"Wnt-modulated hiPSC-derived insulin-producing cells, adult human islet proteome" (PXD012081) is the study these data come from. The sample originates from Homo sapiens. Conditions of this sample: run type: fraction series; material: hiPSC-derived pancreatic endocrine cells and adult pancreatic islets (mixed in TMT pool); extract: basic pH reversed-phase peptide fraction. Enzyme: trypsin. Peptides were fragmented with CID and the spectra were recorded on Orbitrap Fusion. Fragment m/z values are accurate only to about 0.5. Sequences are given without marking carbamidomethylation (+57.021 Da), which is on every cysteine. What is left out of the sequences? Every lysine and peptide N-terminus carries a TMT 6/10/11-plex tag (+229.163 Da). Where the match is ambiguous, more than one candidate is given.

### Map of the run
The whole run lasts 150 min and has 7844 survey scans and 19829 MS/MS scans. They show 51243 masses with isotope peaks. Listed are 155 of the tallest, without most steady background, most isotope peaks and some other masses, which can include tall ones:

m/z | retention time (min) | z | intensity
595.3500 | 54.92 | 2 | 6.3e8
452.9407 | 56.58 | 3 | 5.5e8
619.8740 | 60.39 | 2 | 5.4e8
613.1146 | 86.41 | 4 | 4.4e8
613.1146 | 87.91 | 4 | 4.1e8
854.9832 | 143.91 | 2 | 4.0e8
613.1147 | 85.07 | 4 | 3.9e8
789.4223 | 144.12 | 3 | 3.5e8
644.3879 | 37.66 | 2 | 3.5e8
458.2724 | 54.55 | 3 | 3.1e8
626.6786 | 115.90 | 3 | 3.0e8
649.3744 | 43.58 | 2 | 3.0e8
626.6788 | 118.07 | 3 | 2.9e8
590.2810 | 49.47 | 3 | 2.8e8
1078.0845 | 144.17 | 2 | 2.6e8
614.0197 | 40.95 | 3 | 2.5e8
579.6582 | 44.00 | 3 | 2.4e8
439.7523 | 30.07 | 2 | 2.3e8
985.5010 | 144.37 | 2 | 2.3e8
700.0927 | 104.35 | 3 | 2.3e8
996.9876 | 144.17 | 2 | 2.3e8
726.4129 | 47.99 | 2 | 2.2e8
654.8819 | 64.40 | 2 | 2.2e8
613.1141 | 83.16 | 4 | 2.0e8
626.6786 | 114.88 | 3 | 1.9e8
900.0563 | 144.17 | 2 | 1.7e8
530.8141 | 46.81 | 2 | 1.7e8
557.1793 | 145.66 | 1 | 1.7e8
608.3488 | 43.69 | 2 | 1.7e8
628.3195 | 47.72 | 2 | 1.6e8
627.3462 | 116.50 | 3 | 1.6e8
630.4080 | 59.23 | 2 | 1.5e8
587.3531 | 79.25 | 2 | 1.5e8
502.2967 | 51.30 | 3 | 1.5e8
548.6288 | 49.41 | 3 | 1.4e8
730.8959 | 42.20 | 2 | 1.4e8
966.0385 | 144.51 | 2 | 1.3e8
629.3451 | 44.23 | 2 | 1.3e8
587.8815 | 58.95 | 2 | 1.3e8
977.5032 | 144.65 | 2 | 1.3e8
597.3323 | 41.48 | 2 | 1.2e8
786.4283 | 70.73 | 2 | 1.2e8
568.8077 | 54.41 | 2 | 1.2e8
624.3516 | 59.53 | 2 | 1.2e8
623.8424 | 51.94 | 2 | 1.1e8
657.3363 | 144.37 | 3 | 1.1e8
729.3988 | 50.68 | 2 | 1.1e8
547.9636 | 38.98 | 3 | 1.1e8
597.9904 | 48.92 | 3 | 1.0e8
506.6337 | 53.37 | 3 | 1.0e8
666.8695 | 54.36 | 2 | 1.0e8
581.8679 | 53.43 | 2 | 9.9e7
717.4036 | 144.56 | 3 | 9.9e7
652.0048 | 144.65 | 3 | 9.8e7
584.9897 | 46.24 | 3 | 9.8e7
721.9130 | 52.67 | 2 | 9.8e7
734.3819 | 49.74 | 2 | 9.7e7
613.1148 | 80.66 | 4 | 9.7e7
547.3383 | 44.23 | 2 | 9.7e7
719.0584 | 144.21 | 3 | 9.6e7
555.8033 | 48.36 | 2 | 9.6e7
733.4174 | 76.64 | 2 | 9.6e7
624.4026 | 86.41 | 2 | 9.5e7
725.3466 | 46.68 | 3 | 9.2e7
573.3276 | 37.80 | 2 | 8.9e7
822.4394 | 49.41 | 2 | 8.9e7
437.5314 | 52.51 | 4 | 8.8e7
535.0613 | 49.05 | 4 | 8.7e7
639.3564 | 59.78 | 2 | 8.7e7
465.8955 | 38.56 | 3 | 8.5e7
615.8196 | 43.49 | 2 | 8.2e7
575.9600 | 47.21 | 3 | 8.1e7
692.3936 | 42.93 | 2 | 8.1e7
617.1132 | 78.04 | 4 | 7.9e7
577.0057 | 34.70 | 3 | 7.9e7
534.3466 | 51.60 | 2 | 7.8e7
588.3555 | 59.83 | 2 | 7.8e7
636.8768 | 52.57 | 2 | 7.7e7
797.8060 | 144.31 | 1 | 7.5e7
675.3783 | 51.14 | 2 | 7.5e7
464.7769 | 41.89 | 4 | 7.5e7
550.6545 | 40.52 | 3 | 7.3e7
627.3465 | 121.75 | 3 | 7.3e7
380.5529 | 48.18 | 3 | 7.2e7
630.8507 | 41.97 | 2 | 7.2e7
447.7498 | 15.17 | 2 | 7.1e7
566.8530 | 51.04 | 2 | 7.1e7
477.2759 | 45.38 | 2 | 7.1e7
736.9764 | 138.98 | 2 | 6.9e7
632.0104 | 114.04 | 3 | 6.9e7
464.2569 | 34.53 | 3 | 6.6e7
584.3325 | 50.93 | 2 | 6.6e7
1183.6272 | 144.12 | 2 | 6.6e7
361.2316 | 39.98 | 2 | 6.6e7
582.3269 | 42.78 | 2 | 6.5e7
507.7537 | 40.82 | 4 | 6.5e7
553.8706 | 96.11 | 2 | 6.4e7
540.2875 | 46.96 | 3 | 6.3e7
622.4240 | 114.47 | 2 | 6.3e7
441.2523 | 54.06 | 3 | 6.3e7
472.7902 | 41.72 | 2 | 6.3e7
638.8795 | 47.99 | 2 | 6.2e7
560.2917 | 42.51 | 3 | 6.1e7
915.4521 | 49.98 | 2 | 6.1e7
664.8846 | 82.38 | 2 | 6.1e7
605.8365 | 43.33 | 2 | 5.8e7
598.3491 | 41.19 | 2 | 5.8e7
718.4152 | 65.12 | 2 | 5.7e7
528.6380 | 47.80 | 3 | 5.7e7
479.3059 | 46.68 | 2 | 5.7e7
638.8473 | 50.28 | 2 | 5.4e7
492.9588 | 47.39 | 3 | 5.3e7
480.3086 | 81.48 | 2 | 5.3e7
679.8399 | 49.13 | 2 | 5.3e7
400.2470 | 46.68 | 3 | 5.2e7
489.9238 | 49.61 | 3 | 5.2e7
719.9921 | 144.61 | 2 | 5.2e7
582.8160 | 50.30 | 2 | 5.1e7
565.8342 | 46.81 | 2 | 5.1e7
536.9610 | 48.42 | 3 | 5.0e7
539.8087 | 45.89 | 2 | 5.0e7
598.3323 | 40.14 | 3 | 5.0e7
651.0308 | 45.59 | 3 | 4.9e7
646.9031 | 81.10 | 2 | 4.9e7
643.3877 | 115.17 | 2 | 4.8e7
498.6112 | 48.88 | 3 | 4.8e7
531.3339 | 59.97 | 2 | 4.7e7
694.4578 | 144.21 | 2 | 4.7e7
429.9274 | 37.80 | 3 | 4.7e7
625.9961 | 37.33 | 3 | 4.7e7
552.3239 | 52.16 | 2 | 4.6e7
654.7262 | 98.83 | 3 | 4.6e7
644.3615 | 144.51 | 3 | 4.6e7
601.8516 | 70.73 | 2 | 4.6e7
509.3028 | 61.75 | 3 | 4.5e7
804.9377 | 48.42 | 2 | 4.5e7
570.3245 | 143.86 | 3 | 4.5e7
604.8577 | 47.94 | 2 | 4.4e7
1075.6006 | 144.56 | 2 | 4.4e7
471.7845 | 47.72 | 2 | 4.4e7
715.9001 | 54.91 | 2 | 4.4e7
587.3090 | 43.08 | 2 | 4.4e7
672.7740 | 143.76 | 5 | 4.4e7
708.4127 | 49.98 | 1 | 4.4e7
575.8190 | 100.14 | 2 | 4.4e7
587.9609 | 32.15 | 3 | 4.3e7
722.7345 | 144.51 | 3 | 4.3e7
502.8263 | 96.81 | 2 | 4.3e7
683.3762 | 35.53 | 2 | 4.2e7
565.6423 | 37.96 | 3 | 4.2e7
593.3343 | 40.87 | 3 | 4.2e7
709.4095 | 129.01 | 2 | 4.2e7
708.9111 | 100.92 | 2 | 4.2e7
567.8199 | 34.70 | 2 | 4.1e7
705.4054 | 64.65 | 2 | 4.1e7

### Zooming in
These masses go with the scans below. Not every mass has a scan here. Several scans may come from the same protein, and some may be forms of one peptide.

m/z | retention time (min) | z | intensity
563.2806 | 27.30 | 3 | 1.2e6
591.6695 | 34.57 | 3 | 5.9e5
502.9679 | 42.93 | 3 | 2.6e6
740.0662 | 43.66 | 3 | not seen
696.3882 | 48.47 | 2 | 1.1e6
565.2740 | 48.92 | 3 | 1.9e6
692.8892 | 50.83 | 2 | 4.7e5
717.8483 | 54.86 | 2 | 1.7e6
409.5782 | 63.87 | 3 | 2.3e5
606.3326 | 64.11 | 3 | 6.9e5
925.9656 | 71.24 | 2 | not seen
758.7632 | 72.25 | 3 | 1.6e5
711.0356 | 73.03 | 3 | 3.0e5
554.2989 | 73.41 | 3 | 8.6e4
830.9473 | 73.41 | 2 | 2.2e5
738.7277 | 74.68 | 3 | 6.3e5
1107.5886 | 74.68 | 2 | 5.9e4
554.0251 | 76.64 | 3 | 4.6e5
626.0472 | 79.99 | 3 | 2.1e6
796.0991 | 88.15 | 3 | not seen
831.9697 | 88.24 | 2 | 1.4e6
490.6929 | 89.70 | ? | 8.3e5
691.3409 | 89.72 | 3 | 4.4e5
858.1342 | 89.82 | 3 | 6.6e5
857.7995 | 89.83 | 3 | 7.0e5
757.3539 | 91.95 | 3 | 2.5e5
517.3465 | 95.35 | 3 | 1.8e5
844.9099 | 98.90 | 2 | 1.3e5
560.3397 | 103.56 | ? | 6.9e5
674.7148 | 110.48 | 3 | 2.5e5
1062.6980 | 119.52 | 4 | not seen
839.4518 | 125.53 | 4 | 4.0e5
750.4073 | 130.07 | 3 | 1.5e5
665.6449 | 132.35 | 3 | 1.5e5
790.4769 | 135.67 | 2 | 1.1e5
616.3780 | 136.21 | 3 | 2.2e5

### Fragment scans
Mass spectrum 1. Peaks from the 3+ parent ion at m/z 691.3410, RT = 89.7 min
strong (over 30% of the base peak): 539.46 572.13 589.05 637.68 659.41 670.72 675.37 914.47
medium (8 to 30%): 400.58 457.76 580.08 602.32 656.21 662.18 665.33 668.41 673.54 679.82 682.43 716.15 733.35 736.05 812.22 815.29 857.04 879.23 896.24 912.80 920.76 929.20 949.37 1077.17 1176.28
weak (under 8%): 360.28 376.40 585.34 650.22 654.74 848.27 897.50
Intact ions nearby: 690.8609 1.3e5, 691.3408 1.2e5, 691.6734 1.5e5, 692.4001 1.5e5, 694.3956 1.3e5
First choice: DGEVGGAVYVYMNQQGR (high, 90%)
Protein: Integrin alpha-6 (ITGA6, P23229)
Peak identities: {"y3+": 360.28, "b8++": 457.76, "b9++": 539.46, "y9++ or b10-H2O++": 580.08, "y5-NH3+": 585.34, "b10++": 589.05, "y5+": 602.32, "b11++": 670.72, "y6+": 733.35, "b12++": 736.05, "b7+": 815.29, "b14++": 857.04, "y7-NH3+": 879.23, "y7+": 896.24, "b8+": 914.47, "b15++": 920.76, "b16++": 949.37}

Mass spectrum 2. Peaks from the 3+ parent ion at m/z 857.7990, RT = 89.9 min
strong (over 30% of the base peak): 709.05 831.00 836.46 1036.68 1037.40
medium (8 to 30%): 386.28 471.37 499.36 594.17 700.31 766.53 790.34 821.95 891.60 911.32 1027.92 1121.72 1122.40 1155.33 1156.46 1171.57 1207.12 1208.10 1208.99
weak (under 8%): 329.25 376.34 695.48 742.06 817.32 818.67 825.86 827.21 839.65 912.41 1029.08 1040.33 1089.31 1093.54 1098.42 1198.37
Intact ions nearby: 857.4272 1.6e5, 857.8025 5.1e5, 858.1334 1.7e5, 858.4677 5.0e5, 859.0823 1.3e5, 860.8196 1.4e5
First choice: VGIPVTDEN(+0.98)GNRLGESANAAK (very high, 98%)
Protein: Sideroflexin-1 (SFXN1, Q9H9B4)
Peak identities: {"b1+": 329.25, "y1+": 376.34, "b2+": 386.28, "a3+": 471.37, "b3+": 499.36, "b5+": 695.48, "y12-NH3++ or y12-H2O++": 700.31, "y12++": 709.05, "b12++": 742.06, "y13++": 766.53, "y6+": 790.34, "y14-H2O++": 821.95, "b14++": 827.21, "y14++": 831.00, "b15++": 891.60, "b7+": 911.32, "b7+ iso1": 912.41, "b18++ or y18-H2O++": 1027.92, "y18++": 1036.68, "b8+": 1040.33, "y19++": 1093.54, "b20++": 1098.42, "y20++": 1122.40, "b9+": 1155.33, "b9+ iso1": 1156.46}

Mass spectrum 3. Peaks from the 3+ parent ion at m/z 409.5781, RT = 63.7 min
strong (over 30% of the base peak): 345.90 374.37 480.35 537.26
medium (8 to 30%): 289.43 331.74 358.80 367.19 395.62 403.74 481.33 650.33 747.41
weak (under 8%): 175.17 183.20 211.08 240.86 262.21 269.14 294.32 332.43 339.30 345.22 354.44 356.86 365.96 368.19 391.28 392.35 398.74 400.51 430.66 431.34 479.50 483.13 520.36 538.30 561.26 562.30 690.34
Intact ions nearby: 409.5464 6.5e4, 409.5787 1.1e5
First choice: HLPLQFSR (very high, 99%)
Protein: DNA polymerase alpha catalytic subunit (POLA1, P09884)
Peak identities: {"y1+": 175.17, "y2+": 262.21, "y4++": 269.14, "b3++": 289.43, "a1+": 339.30, "b4++": 345.90, "b1+": 367.19, "b1+ iso1": 368.19, "y6++": 374.37, "y3-H2O+": 391.28, "prec-H2O+++": 403.74, "y7++": 430.66, "b2+": 480.35, "b2+ iso1": 481.33, "y4+": 537.26, "y4+ iso1": 538.30, "y5+": 650.33, "b4+": 690.34, "y6+": 747.41}

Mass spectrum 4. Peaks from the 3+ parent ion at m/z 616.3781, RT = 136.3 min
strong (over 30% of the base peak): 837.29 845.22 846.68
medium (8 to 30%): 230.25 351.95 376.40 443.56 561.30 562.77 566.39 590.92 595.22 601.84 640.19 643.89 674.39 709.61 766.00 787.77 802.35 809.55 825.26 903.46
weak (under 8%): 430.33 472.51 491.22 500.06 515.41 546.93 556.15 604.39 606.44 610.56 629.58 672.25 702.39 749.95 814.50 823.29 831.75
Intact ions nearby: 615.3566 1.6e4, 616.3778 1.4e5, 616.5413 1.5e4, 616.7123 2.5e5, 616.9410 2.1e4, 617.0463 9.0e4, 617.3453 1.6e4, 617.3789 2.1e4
First choice: SLMIQTLEAVKR (very high, 99%)
Protein: Small ribosomal subunit protein uS7m (MRPS7, Q9Y2R9)
Peak identities: {"y4++": 351.95, "b2+": 430.33, "y2-NH3+": 515.41, "b3+": 561.30, "prec-H2O+++": 610.56, "y9++": 643.89, "b4+": 674.39, "y4+": 702.39, "y10++": 709.61, "y11++": 766.00, "b5+": 802.35, "y5-NH3+": 814.50, "b11++": 837.29, "b6+": 903.46}

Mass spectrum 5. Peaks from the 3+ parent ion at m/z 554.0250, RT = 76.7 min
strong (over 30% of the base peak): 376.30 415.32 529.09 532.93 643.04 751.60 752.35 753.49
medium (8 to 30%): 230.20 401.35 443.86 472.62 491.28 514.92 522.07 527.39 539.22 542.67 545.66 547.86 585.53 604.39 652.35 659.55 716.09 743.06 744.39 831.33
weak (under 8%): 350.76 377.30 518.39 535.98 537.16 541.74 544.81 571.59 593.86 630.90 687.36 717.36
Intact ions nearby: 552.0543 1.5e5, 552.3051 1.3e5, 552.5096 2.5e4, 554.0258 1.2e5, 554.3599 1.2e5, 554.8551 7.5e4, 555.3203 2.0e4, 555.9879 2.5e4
First choice: LKEGGLIDK (very high, 98%)
Protein: Histone acetyltransferase KAT2A (KAT2A, Q92830)
Peak identities: {"y1+": 376.30, "y1+ iso1": 377.30, "b3++": 415.32, "b4++": 443.86, "b5++": 472.62, "y2+": 491.28, "b6++": 529.09, "b7++": 585.53, "y3+": 604.39, "b8++": 643.04, "y8++": 659.55, "y4+": 717.36, "y6+": 831.33}

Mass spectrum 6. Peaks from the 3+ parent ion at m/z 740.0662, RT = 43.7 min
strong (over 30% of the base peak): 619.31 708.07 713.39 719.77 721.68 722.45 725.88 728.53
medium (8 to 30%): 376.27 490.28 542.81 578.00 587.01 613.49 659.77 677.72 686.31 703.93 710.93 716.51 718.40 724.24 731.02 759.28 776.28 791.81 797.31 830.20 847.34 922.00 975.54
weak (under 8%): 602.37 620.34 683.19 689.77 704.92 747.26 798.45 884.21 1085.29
First choice: APQSLASSNSAQAR(+0.98)ENK (high, 90%)
Protein: Neuronal migration protein doublecortin (DCX, O43602)
Peak identities: {"y1+": 376.27, "y2+": 490.28, "b10-H2O++": 578.00, "b10++": 587.01, "y3-NH3+": 602.37, "b4+ or b11-H2O++": 613.49, "y3+": 619.31, "y3+ iso1": 620.34, "b12++": 686.31, "b13++": 721.68, "y12++": 747.26, "y4-NH3+": 759.28, "y4+": 776.28, "b6+": 797.31, "b6+ iso1": 798.45, "y5+ or y14++": 847.34, "b16++": 922.00, "y6+": 975.54, "b9+": 1085.29}

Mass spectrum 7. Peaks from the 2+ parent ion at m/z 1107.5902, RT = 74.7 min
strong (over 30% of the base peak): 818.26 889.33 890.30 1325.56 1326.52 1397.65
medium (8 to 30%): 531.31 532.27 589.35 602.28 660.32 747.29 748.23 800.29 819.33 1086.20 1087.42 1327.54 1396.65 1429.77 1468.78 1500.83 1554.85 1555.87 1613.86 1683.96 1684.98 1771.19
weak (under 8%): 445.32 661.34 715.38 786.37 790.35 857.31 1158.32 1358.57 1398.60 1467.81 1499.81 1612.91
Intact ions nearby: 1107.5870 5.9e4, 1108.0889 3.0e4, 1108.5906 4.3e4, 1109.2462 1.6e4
First choice: SGASGASAAPAASAAAALAPSATR (very high, 99%)
Protein: Centromere protein V (CENPV, Q7Z7K6)
Peak identities: {"b3+": 445.32, "y5+": 531.31, "b5+": 589.35, "y6+": 602.28, "b6+": 660.32, "b6+ iso1": 661.34, "y7+": 715.38, "b7+": 747.29, "b7+ iso1": 748.23, "y8+": 786.37, "a8+": 790.35, "b8-H2O+": 800.29, "b8+": 818.26, "b8+ iso1": 819.33, "y9+": 857.31, "b9+": 889.33, "b9+ iso1": 890.30, "y12+": 1086.20, "y15+": 1325.56, "y16+": 1396.65, "y17+": 1467.81, "b17+": 1499.81, "y18+": 1554.85, "b18+": 1612.91, "b19+": 1683.96}

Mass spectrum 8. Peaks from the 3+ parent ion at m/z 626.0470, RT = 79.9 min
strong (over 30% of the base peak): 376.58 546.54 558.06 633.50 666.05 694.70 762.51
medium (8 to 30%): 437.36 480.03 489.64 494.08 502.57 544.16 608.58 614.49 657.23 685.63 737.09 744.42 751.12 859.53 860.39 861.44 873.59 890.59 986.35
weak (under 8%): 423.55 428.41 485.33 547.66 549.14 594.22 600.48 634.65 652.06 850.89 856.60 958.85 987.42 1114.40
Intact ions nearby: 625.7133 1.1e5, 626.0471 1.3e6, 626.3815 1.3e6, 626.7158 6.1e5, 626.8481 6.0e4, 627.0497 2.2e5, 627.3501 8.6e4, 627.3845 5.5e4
First choice: RLTVSSLQESGLK (very high, 99%)
Protein: Filamin-A (FLNA, P21333)
Peak identities: {"y1+": 376.58, "b6-H2O++": 428.41, "y2+": 489.64, "b7++": 494.08, "y7++": 502.57, "y3+": 546.54, "y3+ iso1": 547.66, "b8-H2O++": 549.14, "b8++": 558.06, "b3+": 600.48, "y4+": 633.50, "y4+ iso1": 634.65, "b10-H2O++": 657.23, "b10++": 666.05, "b11-H2O++": 685.63, "b11++": 694.70, "y12-H2O++": 737.09, "y5-H2O+": 744.42, "b12++": 751.12, "y5+": 762.51, "b6-NH3+": 856.60, "b6+": 873.59, "y6+": 890.59}

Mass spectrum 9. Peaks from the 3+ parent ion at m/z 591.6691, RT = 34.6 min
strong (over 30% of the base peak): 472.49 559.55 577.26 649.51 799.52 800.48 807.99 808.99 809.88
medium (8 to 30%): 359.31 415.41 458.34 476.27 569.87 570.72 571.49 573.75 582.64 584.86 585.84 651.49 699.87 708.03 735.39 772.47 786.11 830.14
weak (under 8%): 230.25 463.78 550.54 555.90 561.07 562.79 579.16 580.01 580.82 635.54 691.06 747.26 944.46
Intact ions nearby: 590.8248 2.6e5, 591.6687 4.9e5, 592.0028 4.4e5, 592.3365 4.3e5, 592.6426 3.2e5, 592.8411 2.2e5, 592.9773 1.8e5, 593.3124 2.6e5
First choice: ELKNPQETAER (very high, 99%)
Protein: Probable arginine--tRNA ligase, mitochondrial (RARS2, Q5T160)
Peak identities: {"b1+": 359.31, "b3++": 415.41, "y4-H2O+": 458.34, "y4+": 476.27, "b6++": 584.86, "prec-H2O+++": 585.84, "b7++": 649.51, "y9++": 651.49, "b8-H2O++": 691.06, "b8++": 699.87, "y10++": 708.03, "b9++": 735.39, "y8+": 944.46}

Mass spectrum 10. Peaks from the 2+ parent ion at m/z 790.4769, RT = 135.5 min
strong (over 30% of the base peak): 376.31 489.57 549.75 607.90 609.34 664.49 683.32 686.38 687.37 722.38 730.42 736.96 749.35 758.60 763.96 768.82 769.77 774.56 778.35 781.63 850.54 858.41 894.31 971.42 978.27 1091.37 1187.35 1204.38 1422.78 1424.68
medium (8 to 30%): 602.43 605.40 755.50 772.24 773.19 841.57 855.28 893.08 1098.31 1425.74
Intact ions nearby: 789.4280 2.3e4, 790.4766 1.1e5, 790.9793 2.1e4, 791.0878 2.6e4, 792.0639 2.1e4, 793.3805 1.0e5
First choice: YSEIQQLLK (very high, 99%)
Protein: Zinc finger FYVE domain-containing protein 26 (ZFYVE26, Q68DK2)
Peak identities: {"y1+": 376.31, "y3+": 602.43, "b3+": 609.34, "b4+": 722.38, "y4+": 730.42, "prec-H2O++": 781.63, "y5-NH3+": 841.57, "b5+": 850.54, "y5+": 858.41, "y6+": 971.42, "b6+": 978.27, "b7+": 1091.37}

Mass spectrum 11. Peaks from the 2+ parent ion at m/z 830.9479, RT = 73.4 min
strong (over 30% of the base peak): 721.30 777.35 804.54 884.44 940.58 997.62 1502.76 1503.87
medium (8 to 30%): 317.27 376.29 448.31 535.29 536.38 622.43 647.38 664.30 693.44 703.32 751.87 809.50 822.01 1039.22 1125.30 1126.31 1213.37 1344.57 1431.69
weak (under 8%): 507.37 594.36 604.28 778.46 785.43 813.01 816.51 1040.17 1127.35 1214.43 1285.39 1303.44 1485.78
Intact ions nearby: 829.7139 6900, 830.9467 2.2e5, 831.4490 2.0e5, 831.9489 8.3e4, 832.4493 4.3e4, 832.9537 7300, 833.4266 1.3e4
First choice: SMSSVYLQCK (very high, 99%)
Protein: CUB and zona pellucida-like domain-containing protein 1 (CUZD1, Q86UP6)
Peak identities: {"b1+": 317.27, "y1+": 376.29, "b2+": 448.31, "a3+": 507.37, "b3+": 535.29, "y2+": 536.38, "a4+": 594.36, "b4-H2O+": 604.28, "b4+": 622.43, "y3-NH3+": 647.38, "y3+": 664.30, "a5+": 693.44, "b5-H2O+": 703.32, "b5+": 721.30, "y4+": 777.35, "y4+ iso1": 778.46, "prec-H2O++": 822.01, "b6+": 884.44, "y5+": 940.58, "b7+": 997.62, "b8+": 1125.30, "y7+": 1126.31, "y7+ iso1": 1127.35, "y8+": 1213.37, "y8+ iso1": 1214.43, "b9+": 1285.39, "y9+": 1344.57}

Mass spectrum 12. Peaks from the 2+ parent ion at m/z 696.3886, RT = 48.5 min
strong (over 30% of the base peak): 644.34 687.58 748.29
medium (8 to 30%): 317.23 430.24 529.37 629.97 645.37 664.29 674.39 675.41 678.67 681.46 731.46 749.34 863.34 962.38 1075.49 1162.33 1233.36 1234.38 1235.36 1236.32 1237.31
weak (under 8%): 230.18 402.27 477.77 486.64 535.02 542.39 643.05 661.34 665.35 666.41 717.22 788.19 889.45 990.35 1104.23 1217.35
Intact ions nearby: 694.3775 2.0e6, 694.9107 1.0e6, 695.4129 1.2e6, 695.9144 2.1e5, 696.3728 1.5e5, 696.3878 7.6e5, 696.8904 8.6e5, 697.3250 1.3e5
First choice: SIVDSGTTNLR (very high, 99%)
Protein: Beta-secretase 1 (BACE1, P56817)
Peak identities: {"b1+": 317.23, "b2+": 430.24, "b3+": 529.37, "b4+": 644.34, "b4+ iso1": 645.37, "y6+": 661.34, "prec-H2O++": 687.58, "b5+": 731.46, "y7+": 748.29, "y7+ iso1": 749.34, "b6+": 788.19, "y8+": 863.34, "b7+": 889.45, "y9+": 962.38, "b8+": 990.35, "y10+": 1075.49}

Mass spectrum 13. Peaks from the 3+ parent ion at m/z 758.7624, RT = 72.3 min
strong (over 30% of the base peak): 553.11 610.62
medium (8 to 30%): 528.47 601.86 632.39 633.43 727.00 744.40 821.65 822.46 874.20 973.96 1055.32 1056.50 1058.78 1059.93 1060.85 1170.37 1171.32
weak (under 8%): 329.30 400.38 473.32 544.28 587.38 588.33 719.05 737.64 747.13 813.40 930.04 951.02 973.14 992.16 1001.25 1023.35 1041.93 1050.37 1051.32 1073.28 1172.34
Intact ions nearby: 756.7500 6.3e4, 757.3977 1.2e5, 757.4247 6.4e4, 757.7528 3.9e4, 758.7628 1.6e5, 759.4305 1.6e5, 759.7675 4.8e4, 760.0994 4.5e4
First choice: VAQPTITDN(+0.98)KDGTVTVR (high, 95%)
Protein: Filamin-A (FLNA, P21333)
Peak identities: {"b1+": 329.30, "b2+": 400.38, "b8++ or b3+": 528.47, "y8++": 553.11, "y9++": 610.62, "y6+": 632.39, "y6+ iso1": 633.43, "b6-H2O+ or b11++": 821.65, "y14++": 874.20, "y16++": 973.96, "b15-H2O++": 992.16, "b15++": 1001.25}

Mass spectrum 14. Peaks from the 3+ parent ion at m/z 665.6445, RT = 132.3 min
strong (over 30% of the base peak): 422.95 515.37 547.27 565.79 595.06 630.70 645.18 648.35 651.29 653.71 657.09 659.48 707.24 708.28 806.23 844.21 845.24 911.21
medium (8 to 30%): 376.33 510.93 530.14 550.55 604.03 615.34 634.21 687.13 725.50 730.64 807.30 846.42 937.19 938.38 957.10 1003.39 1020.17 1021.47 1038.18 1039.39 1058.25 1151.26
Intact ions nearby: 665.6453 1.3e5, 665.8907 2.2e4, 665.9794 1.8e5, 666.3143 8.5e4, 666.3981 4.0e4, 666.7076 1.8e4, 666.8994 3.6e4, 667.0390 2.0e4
First choice: NWEFMTIHCWGER (very high, 99%)
Protein: Isoform PC6A of Proprotein convertase subtilisin/kexin type 5 (PCSK5, Q92824-2) (or a close relative)
Peak identities: {"y6++": 422.95, "y4+": 547.27, "y9++": 595.06, "b8++": 645.18, "y5+": 707.24, "y5+ iso1": 708.28, "b4+": 806.23, "b4+ iso1": 807.30, "y6+": 844.21, "y6+ iso1": 845.24, "b12++": 911.21, "b5+": 937.19, "y7+": 957.10, "b6+": 1038.18, "y8+": 1058.25, "b7+": 1151.26}

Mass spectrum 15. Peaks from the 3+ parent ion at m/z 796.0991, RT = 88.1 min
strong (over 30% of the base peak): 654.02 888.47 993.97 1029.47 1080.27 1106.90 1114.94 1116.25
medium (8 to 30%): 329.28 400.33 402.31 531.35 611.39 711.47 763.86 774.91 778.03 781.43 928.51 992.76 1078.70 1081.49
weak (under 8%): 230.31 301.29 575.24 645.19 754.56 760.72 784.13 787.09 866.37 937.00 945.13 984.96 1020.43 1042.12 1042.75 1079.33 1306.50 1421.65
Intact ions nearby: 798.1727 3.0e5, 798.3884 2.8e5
First choice: VAPNPTGVDSAMKEEVQR (very high, 99%)
Protein: Epidermal growth factor-like protein 7 (EGFL7, Q9UHF1)
Peak identities: {"a1+": 301.29, "b1+": 329.28, "b2+": 400.33, "y3+": 402.31, "y4+": 531.35, "b4+": 611.39, "y9++": 654.02, "y10++": 711.47, "y14++": 888.47, "b14++": 928.51, "y16++": 993.97, "y17++": 1029.47, "b16++": 1042.75, "b17++": 1106.90, "y10+": 1421.65}

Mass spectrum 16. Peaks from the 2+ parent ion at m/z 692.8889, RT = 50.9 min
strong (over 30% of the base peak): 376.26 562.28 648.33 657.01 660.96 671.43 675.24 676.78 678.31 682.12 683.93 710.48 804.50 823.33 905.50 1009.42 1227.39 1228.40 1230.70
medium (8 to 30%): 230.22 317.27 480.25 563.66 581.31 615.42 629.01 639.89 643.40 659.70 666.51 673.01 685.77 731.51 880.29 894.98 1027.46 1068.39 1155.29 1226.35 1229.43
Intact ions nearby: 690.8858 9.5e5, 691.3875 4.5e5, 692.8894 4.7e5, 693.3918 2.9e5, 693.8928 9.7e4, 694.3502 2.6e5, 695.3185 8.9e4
First choice: SYTELGEK (very high, 99%)
Protein: Zinc finger FYVE domain-containing protein 26 (ZFYVE26, Q68DK2)
Peak identities: {"b1+": 317.27, "y1+": 376.26, "b2+": 480.25, "y3+": 562.28, "b3+": 581.31, "y4+": 675.24, "prec-H2O++": 683.93, "b4+": 710.48, "y5+": 804.50, "b5+": 823.33, "b6+": 880.29, "y6+": 905.50, "b7+": 1009.42, "y7+": 1068.39}

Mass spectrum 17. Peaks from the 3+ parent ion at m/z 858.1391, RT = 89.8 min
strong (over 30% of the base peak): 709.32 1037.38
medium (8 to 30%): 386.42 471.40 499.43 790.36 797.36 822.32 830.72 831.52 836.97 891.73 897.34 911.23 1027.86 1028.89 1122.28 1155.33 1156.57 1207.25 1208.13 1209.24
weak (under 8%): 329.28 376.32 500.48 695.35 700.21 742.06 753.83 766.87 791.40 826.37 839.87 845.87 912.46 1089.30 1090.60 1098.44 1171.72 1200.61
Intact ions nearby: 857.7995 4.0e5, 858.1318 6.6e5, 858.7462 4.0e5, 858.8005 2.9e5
First choice: VGIPVTDEN(+0.98)GNRLGESANAAK picked at isotope +1 (moderate, 70%) / VGIPVTDENGNRLGESANAAK picked at isotope +2 (very low, 10%) / VGIPVTDENGNRLGESAN(+0.98)AAK picked at isotope +1 (very low, 5%) / something unlisted (very low, 15%)
The extra dalton could be deamidation or an isotope peak.
Protein: Sideroflexin-1 (SFXN1, Q9H9B4)
Peak identities, assuming the first: {"b1+": 329.28, "y1+": 376.32, "b2+": 386.42, "a3+": 471.40, "b3+": 499.43, "b3+ iso1": 500.48, "b5+": 695.35, "y12++": 709.32, "b12++": 742.06, "y6+": 790.36, "y6+ iso1": 791.40, "y14-NH3++ or y14-H2O++": 822.32, "y14++": 830.72, "b15++": 891.73, "b7+": 911.23, "b18++ or y18-H2O++": 1027.86, "y18++": 1037.38, "b20++": 1098.44, "y20++": 1122.28, "b9+": 1155.33}

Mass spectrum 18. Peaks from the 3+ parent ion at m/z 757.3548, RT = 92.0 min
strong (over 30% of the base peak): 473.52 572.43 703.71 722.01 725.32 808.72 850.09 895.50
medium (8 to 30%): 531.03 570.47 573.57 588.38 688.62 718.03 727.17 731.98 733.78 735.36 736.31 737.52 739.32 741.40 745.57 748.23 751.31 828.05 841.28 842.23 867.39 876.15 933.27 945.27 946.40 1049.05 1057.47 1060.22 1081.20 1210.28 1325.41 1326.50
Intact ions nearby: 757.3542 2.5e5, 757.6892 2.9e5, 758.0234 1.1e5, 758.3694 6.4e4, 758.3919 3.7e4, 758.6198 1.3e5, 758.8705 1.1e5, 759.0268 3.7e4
First choice: VQDYCWEDHGYSLVNR (very high, 99%)
Protein: Sestrin-1 (SESN1, Q9Y6P5)
Peak identities: {"y8++": 473.52, "y9++": 531.03, "b3+": 572.43, "b3+ iso1": 573.57, "y5+": 588.38, "y11++": 688.62, "b9++": 731.98, "b4+": 735.36, "y6+": 751.31, "y7+": 808.72, "y13++": 850.09, "a5+": 867.39, "b5+": 895.50, "y8+": 945.27, "y8+ iso1": 946.40, "b8+": 1325.41, "b8+ iso1": 1326.50}

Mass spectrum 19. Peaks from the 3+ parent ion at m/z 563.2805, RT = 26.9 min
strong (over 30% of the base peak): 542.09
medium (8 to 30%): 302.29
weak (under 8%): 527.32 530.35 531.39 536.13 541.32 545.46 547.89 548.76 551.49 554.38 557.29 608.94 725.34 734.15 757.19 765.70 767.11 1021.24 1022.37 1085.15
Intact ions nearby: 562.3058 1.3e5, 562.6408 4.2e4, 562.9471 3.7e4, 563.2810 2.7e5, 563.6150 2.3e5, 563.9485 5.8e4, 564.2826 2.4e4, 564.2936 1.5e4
First choice: IETSYM(+15.99)DGTNRR (high, 90%)
Protein: Nidogen-1 (NID1, P14543)
Peak identities: {"y5++": 302.29, "a3+": 545.46}

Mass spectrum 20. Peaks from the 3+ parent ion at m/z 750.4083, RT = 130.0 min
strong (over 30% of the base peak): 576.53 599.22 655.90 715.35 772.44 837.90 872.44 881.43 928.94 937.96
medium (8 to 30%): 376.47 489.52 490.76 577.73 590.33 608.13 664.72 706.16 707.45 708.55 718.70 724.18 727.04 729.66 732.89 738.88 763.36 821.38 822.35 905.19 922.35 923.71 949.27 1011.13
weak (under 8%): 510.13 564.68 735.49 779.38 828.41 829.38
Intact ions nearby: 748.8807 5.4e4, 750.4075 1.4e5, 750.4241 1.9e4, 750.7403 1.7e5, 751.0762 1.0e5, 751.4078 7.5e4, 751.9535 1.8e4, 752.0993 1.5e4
First choice: HLDLASCTSITNMSLK (very high, 99%)
Protein: F-box/LRR-repeat protein 20 (FBXL20, Q96IG2)
Peak identities: {"y1+": 376.47, "y2+": 489.52, "b8++": 564.68, "y3+": 576.53, "b9++": 608.13, "b10++": 664.72, "b11-H2O++": 706.16, "y4+": 707.45, "b11++": 715.35, "y11-H2O++": 727.04, "b5+": 779.38, "y5+": 821.38, "y5+ iso1": 822.35, "b13++": 837.90, "y6+": 922.35, "b15++": 937.96}

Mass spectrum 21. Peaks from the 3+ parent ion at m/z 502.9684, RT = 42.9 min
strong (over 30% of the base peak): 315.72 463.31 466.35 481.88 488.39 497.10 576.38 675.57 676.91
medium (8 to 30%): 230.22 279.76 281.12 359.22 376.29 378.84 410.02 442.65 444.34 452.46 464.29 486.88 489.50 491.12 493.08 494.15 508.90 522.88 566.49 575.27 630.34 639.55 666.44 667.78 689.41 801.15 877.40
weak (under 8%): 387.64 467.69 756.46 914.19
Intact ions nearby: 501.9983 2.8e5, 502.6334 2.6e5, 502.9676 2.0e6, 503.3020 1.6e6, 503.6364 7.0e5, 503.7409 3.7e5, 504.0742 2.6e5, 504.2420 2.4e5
First choice: ERDSTLISK (very high, 99%)
Protein: Endoribonuclease Dicer (DICER1, Q9UPY3)
Peak identities: {"b3++": 315.72, "b1+ or b4++": 359.22, "y1+": 376.29, "b5++": 410.02, "y2+": 463.31, "y2+ iso1": 464.29, "b6++": 466.35, "b7++": 522.88, "b8++": 566.49, "y8++": 575.27, "y3+": 576.38, "b3+": 630.34, "y4+": 689.41}

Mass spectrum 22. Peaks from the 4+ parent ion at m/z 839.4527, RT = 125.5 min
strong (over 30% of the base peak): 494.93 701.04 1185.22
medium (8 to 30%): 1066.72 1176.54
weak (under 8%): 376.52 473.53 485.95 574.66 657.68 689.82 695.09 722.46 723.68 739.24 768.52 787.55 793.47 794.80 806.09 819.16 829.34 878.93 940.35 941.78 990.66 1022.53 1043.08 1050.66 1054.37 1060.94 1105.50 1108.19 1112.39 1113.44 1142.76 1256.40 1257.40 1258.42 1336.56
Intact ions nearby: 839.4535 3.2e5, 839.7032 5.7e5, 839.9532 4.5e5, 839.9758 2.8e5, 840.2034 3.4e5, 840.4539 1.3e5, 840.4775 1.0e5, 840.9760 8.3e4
First choice: SYLEAFNSNGNNLQLKDPTCRPK picked at isotope +1 (very low, 35%) / SYLEAFNSN(+0.98)GNNLQLKDPTCRPK (very low, 20%) / SYLEAFNSNGNNLQLKDPTCR(+0.98)PK (very low, 10%) / SYLEAFNSNGN(+0.98)NLQLKDPTCRPK (very low, 5%) / something unlisted (very low, 30%)
Protein: CUB and zona pellucida-like domain-containing protein 1 (CUZD1, Q86UP6), if the peptide is right
Peak identities, assuming the first: {"y1+": 376.52, "y2+": 473.53, "b4+": 722.46, "b5+": 793.47}

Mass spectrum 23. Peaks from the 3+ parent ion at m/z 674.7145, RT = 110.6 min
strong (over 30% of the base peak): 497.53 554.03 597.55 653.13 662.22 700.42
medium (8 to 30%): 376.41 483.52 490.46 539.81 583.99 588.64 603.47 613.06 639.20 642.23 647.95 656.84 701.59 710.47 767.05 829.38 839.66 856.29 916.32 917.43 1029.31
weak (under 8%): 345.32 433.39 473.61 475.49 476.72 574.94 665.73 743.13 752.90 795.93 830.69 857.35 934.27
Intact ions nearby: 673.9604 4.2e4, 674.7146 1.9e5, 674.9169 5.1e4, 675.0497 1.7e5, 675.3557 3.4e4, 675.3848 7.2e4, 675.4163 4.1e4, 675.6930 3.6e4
First choice: DPAETLHLSEPLGGK (very high, 99%)
Protein: Deaminated glutathione amidase (NIT1, Q86X76)
Peak identities: {"b1+": 345.32, "y1+": 376.41, "y2+": 433.39, "y3+": 490.46, "b7++": 497.53, "b8++": 554.03, "y9-H2O++": 574.94, "y9++": 583.99, "b9++": 597.55, "y4+": 603.47, "b4+": 642.23, "b10++": 662.22, "y5+": 700.42, "y5+ iso1": 701.59, "b11++": 710.47, "b5+": 743.13, "b12++": 767.05, "y6+": 829.38, "y14++": 839.66, "b6+": 856.29, "b6+ iso1": 857.35, "y7+": 916.32, "y7+ iso1": 917.43, "y8+": 1029.31}

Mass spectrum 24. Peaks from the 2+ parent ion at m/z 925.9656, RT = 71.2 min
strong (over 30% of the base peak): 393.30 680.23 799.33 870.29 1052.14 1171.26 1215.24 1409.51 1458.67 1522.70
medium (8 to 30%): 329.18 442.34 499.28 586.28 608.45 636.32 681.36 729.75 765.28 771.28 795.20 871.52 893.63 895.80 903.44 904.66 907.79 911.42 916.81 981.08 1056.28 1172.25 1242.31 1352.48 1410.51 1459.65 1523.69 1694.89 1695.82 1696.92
First choice: VIGHYAGEDATDAFR (very high, 99%)
Protein: Acyl-CoA 6-desaturase (FADS2, O95864)
Peak identities: {"b1+": 329.18, "y3+": 393.30, "b2+": 442.34, "b3+": 499.28, "b9++": 586.28, "y11++ or a4+": 608.45, "b4+": 636.32, "y6+": 680.23, "y6+ iso1": 681.36, "b12++": 729.75, "b13++": 765.28, "a5+": 771.28, "y7+": 795.20, "b5+": 799.33, "b6+": 870.29, "prec-H2O++": 916.81, "y9+": 981.08, "y10+": 1052.14, "b8+": 1056.28, "b9+": 1171.26, "b9+ iso1": 1172.25, "y11+": 1215.24, "b10+": 1242.31, "y12+": 1352.48, "y13+": 1409.51, "y13+ iso1": 1410.51, "b12+": 1458.67, "b12+ iso1": 1459.65, "y14+": 1522.70, "y14+ iso1": 1523.69}

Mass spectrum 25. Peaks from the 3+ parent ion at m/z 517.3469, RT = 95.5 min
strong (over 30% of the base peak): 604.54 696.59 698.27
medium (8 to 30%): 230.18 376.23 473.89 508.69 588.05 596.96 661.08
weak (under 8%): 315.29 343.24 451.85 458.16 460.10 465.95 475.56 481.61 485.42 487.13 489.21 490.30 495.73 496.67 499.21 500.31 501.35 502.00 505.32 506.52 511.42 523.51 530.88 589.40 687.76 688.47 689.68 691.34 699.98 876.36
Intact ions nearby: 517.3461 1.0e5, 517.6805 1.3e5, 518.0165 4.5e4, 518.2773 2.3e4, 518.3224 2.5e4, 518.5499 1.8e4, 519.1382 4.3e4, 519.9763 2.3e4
First choice: LFVKVEK (very high, 99%)
Protein: Cytoskeleton-associated protein 4 (CKAP4, Q07065)
Peak identities: {"a1+": 315.29, "b1+": 343.24, "y1+": 376.23, "b4++": 473.89, "b2+": 490.30, "y2+": 505.32, "b5++": 523.51, "y5++": 530.88, "b6++": 588.05, "b3+": 589.40, "y6++": 604.54}

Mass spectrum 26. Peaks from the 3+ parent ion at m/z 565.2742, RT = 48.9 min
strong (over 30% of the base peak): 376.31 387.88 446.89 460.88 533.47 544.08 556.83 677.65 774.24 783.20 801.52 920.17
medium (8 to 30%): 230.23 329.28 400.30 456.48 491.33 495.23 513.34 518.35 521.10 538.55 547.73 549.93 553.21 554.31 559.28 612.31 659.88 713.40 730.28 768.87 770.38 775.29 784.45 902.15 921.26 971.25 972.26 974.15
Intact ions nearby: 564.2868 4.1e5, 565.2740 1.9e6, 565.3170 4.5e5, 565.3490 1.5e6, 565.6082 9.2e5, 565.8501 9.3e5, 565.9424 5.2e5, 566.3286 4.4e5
First choice: CMFDHPDADK (very high, 99%)
Protein: Endoribonuclease Dicer (DICER1, Q9UPY3)
Peak identities: {"y1+": 376.31, "y5++": 387.88, "y6++": 456.48, "b5++": 460.88, "y2+": 491.33, "b2+": 521.10, "prec-H2O+++": 559.28, "b9++": 659.88, "y5+": 774.24, "y5+ iso1": 775.29, "b4+": 783.20, "b5+": 920.17, "b5+ iso1": 921.26}

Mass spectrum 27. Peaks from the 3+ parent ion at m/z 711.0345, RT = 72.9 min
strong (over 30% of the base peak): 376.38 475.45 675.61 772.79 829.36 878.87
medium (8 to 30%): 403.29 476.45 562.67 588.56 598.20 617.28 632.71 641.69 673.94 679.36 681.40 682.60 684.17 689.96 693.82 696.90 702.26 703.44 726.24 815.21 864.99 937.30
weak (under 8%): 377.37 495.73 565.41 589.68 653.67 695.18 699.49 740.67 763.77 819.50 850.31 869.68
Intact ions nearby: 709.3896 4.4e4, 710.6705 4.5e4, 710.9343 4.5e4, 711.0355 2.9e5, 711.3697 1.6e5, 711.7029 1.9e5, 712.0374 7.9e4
First choice: HQWPSEEASM(+15.99)DLVK (very high, 99%)
Protein: Actin filament-associated protein 1 (AFAP1, Q8N556)
Peak identities: {"y1+": 376.38, "y1+ iso1": 377.37, "y2+": 475.45, "y2+ iso1": 476.45, "b7++": 562.67, "y3+": 588.56, "y3+ iso1": 589.68, "b8++": 598.20, "b9++": 641.69, "b3+": 681.40, "y4+": 703.44, "y11++": 726.24, "b11++": 772.79, "b12++": 829.36, "b13-H2O++": 869.68, "b13++": 878.87}

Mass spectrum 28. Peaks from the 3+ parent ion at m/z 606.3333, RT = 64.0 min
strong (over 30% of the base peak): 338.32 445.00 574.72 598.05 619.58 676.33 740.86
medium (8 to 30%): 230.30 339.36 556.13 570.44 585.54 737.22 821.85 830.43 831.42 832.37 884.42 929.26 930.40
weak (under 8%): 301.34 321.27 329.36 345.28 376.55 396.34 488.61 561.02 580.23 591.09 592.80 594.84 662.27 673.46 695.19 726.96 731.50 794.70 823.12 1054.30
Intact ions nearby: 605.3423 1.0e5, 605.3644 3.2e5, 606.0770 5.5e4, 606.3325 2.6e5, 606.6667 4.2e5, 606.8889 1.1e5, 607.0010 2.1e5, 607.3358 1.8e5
First choice: DKADSYVLEYR (very high, 99%)
Protein: E3 ubiquitin-protein ligase TRIM36 (TRIM36, Q9NQ86)
Peak identities: {"y2-NH3+": 321.27, "y2+": 338.32, "b1+": 345.28, "b4++": 445.00, "b5++": 488.61, "b6-H2O++": 561.02, "y4+": 580.23, "b7++": 619.58, "b8++": 676.33, "b9-H2O++": 731.50, "y10++": 737.22, "b9++": 740.86, "b10++": 821.85, "y7+": 929.26}

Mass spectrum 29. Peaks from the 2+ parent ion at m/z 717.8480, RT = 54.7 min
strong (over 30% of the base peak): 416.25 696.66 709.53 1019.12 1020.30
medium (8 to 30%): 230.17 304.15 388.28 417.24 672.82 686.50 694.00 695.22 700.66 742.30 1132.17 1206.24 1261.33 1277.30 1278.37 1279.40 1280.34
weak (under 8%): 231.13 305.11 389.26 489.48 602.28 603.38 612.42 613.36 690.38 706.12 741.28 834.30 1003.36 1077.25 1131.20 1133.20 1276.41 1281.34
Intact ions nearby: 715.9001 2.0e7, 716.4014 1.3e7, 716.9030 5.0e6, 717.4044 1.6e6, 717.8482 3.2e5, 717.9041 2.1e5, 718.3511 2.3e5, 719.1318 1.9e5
First choice: WPVETCEER (high, 90%)
Protein: Neuronal pentraxin-2 (NPTX2, P47972)
Peak identities: {"y2+": 304.15, "a1+": 388.28, "b1+": 416.25, "b3+": 612.42, "y5+": 694.00, "b4+": 741.28, "y8+": 1019.12, "b7+": 1131.20}

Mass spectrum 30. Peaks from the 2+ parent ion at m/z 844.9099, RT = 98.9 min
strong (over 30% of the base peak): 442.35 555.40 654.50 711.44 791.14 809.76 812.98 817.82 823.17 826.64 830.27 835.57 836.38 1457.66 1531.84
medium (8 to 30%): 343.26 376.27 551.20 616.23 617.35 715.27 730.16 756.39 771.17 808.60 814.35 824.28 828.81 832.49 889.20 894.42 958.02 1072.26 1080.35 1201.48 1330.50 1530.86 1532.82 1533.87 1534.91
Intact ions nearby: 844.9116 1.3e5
First choice: EETFSAWYVDGR (very high, 99%)
Protein: Sodium-coupled neutral amino acid symporter 1 (SLC38A1, Q9H2H9)
Peak identities: {"y9++": 551.20, "b5+": 823.17, "b5+ iso1": 824.28, "prec-H2O++": 836.38, "b6+": 894.42, "b7+": 1080.35, "y10+": 1201.48, "y11+": 1330.50, "b10+": 1457.66}

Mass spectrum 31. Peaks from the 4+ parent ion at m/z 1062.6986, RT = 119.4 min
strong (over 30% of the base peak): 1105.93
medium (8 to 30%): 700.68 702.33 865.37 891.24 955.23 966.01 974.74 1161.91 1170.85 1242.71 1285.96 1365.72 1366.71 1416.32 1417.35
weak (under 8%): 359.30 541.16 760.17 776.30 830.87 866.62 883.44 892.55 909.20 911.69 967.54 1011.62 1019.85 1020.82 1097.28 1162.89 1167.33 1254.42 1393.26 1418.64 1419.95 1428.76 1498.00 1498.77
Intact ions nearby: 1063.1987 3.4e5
First choice: AQCIYTGGSSYTCSCLPGFSGDGQACQDVDECQPSR (high, 90%)
Protein: Nidogen-1 (NID1, P14543)
Peak identities: {"y3+": 359.30, "b4+": 702.33, "y6+": 776.30, "b5+": 865.37, "y7+": 891.24, "y17++": 955.23, "y20++": 1105.93, "y21++": 1161.91, "b9+": 1167.33, "b19++": 1170.85, "b21++": 1242.71, "b10+": 1254.42, "y23++": 1285.96, "y24++": 1365.72, "y25++": 1416.32, "b11+": 1417.35, "y26++": 1498.00}

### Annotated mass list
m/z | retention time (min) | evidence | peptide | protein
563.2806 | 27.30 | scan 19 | IETSYM(+15.99)DGTNRR | NID1
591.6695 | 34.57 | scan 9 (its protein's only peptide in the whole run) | ELKNPQETAER | RARS2 (rests on one peptide)
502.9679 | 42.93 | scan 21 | ERDSTLISK | DICER1
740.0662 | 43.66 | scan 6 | APQSLASSNSAQAR(+0.98)ENK | DCX
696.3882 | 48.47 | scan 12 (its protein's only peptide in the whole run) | SIVDSGTTNLR | BACE1 (rests on one peptide)
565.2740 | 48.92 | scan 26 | CMFDHPDADK | DICER1
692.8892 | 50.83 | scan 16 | SYTELGEK | ZFYVE26
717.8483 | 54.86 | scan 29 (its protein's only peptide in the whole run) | WPVETCEER | NPTX2 (rests on one peptide)
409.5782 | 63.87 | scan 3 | HLPLQFSR | POLA1
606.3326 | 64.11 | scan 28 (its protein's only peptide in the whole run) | DKADSYVLEYR | TRIM36 (rests on one peptide)
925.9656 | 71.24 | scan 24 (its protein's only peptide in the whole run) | VIGHYAGEDATDAFR | FADS2 (rests on one peptide)
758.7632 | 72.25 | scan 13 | VAQPTITDN(+0.98)KDGTVTVR | FLNA
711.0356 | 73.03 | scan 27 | HQWPSEEASM(+15.99)DLVK | AFAP1
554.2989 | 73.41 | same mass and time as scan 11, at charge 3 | SMSSVYLQCK | CUZD1
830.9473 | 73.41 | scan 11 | SMSSVYLQCK | CUZD1
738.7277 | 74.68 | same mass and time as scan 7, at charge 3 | SGASGASAAPAASAAAALAPSATR | CENPV
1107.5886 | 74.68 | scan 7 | SGASGASAAPAASAAAALAPSATR | CENPV
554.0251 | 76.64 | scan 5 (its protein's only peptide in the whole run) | LKEGGLIDK | KAT2A (rests on one peptide)
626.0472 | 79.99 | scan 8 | RLTVSSLQESGLK | FLNA
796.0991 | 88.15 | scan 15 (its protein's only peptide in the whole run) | VAPNPTGVDSAMKEEVQR | EGFL7 (rests on one peptide)
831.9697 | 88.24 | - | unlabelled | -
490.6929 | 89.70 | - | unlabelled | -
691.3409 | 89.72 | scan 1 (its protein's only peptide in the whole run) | DGEVGGAVYVYMNQQGR | ITGA6 (rests on one peptide)
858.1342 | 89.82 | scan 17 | VGIPVTDEN(+0.98)GNRLGESANAAK picked at isotope +1 (uncertain) | SFXN1
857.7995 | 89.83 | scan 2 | VGIPVTDEN(+0.98)GNRLGESANAAK | SFXN1
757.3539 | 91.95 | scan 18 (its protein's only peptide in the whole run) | VQDYCWEDHGYSLVNR | SESN1 (rests on one peptide)
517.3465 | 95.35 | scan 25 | LFVKVEK | CKAP4
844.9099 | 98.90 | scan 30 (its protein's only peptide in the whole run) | EETFSAWYVDGR | SLC38A1 (rests on one peptide)
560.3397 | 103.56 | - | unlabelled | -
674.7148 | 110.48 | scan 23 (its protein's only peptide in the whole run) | DPAETLHLSEPLGGK | NIT1 (rests on one peptide)
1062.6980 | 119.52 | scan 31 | AQCIYTGGSSYTCSCLPGFSGDGQACQDVDECQPSR | NID1
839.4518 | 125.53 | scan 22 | SYLEAFNSNGNNLQLKDPTCRPK picked at isotope +1 (only a guess) | CUZD1, if the peptide is right
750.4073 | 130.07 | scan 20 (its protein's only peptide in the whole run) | HLDLASCTSITNMSLK | FBXL20 (rests on one peptide)
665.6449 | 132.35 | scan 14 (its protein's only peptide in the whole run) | NWEFMTIHCWGER | PCSK5 (or a close relative) (rests on one peptide)
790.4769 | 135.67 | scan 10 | YSEIQQLLK | ZFYVE26
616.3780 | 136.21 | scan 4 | SLMIQTLEAVKR | MRPS7

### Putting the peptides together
- Scans 8 and 13: 2 peptides of Filamin-A (FLNA, P21333). These scans cover residues 1815-1831 and 2334-2346 of its 2647 residues.
- Scans 10 and 16: 2 peptides of Zinc finger FYVE domain-containing protein 26 (ZFYVE26, Q68DK2). These scans cover residues 2281-2288 and 2419-2427 of its 2539 residues.
- Scans 19 and 31: 2 peptides of Nidogen-1 (NID1, P14543). These scans cover residues 775-810 and 1090-1101 of its 1247 residues.
- Scans 21 and 26: 2 peptides of Endoribonuclease Dicer (DICER1, Q9UPY3). These scans cover residues 292-300 and 1648-1657 of its 1922 residues.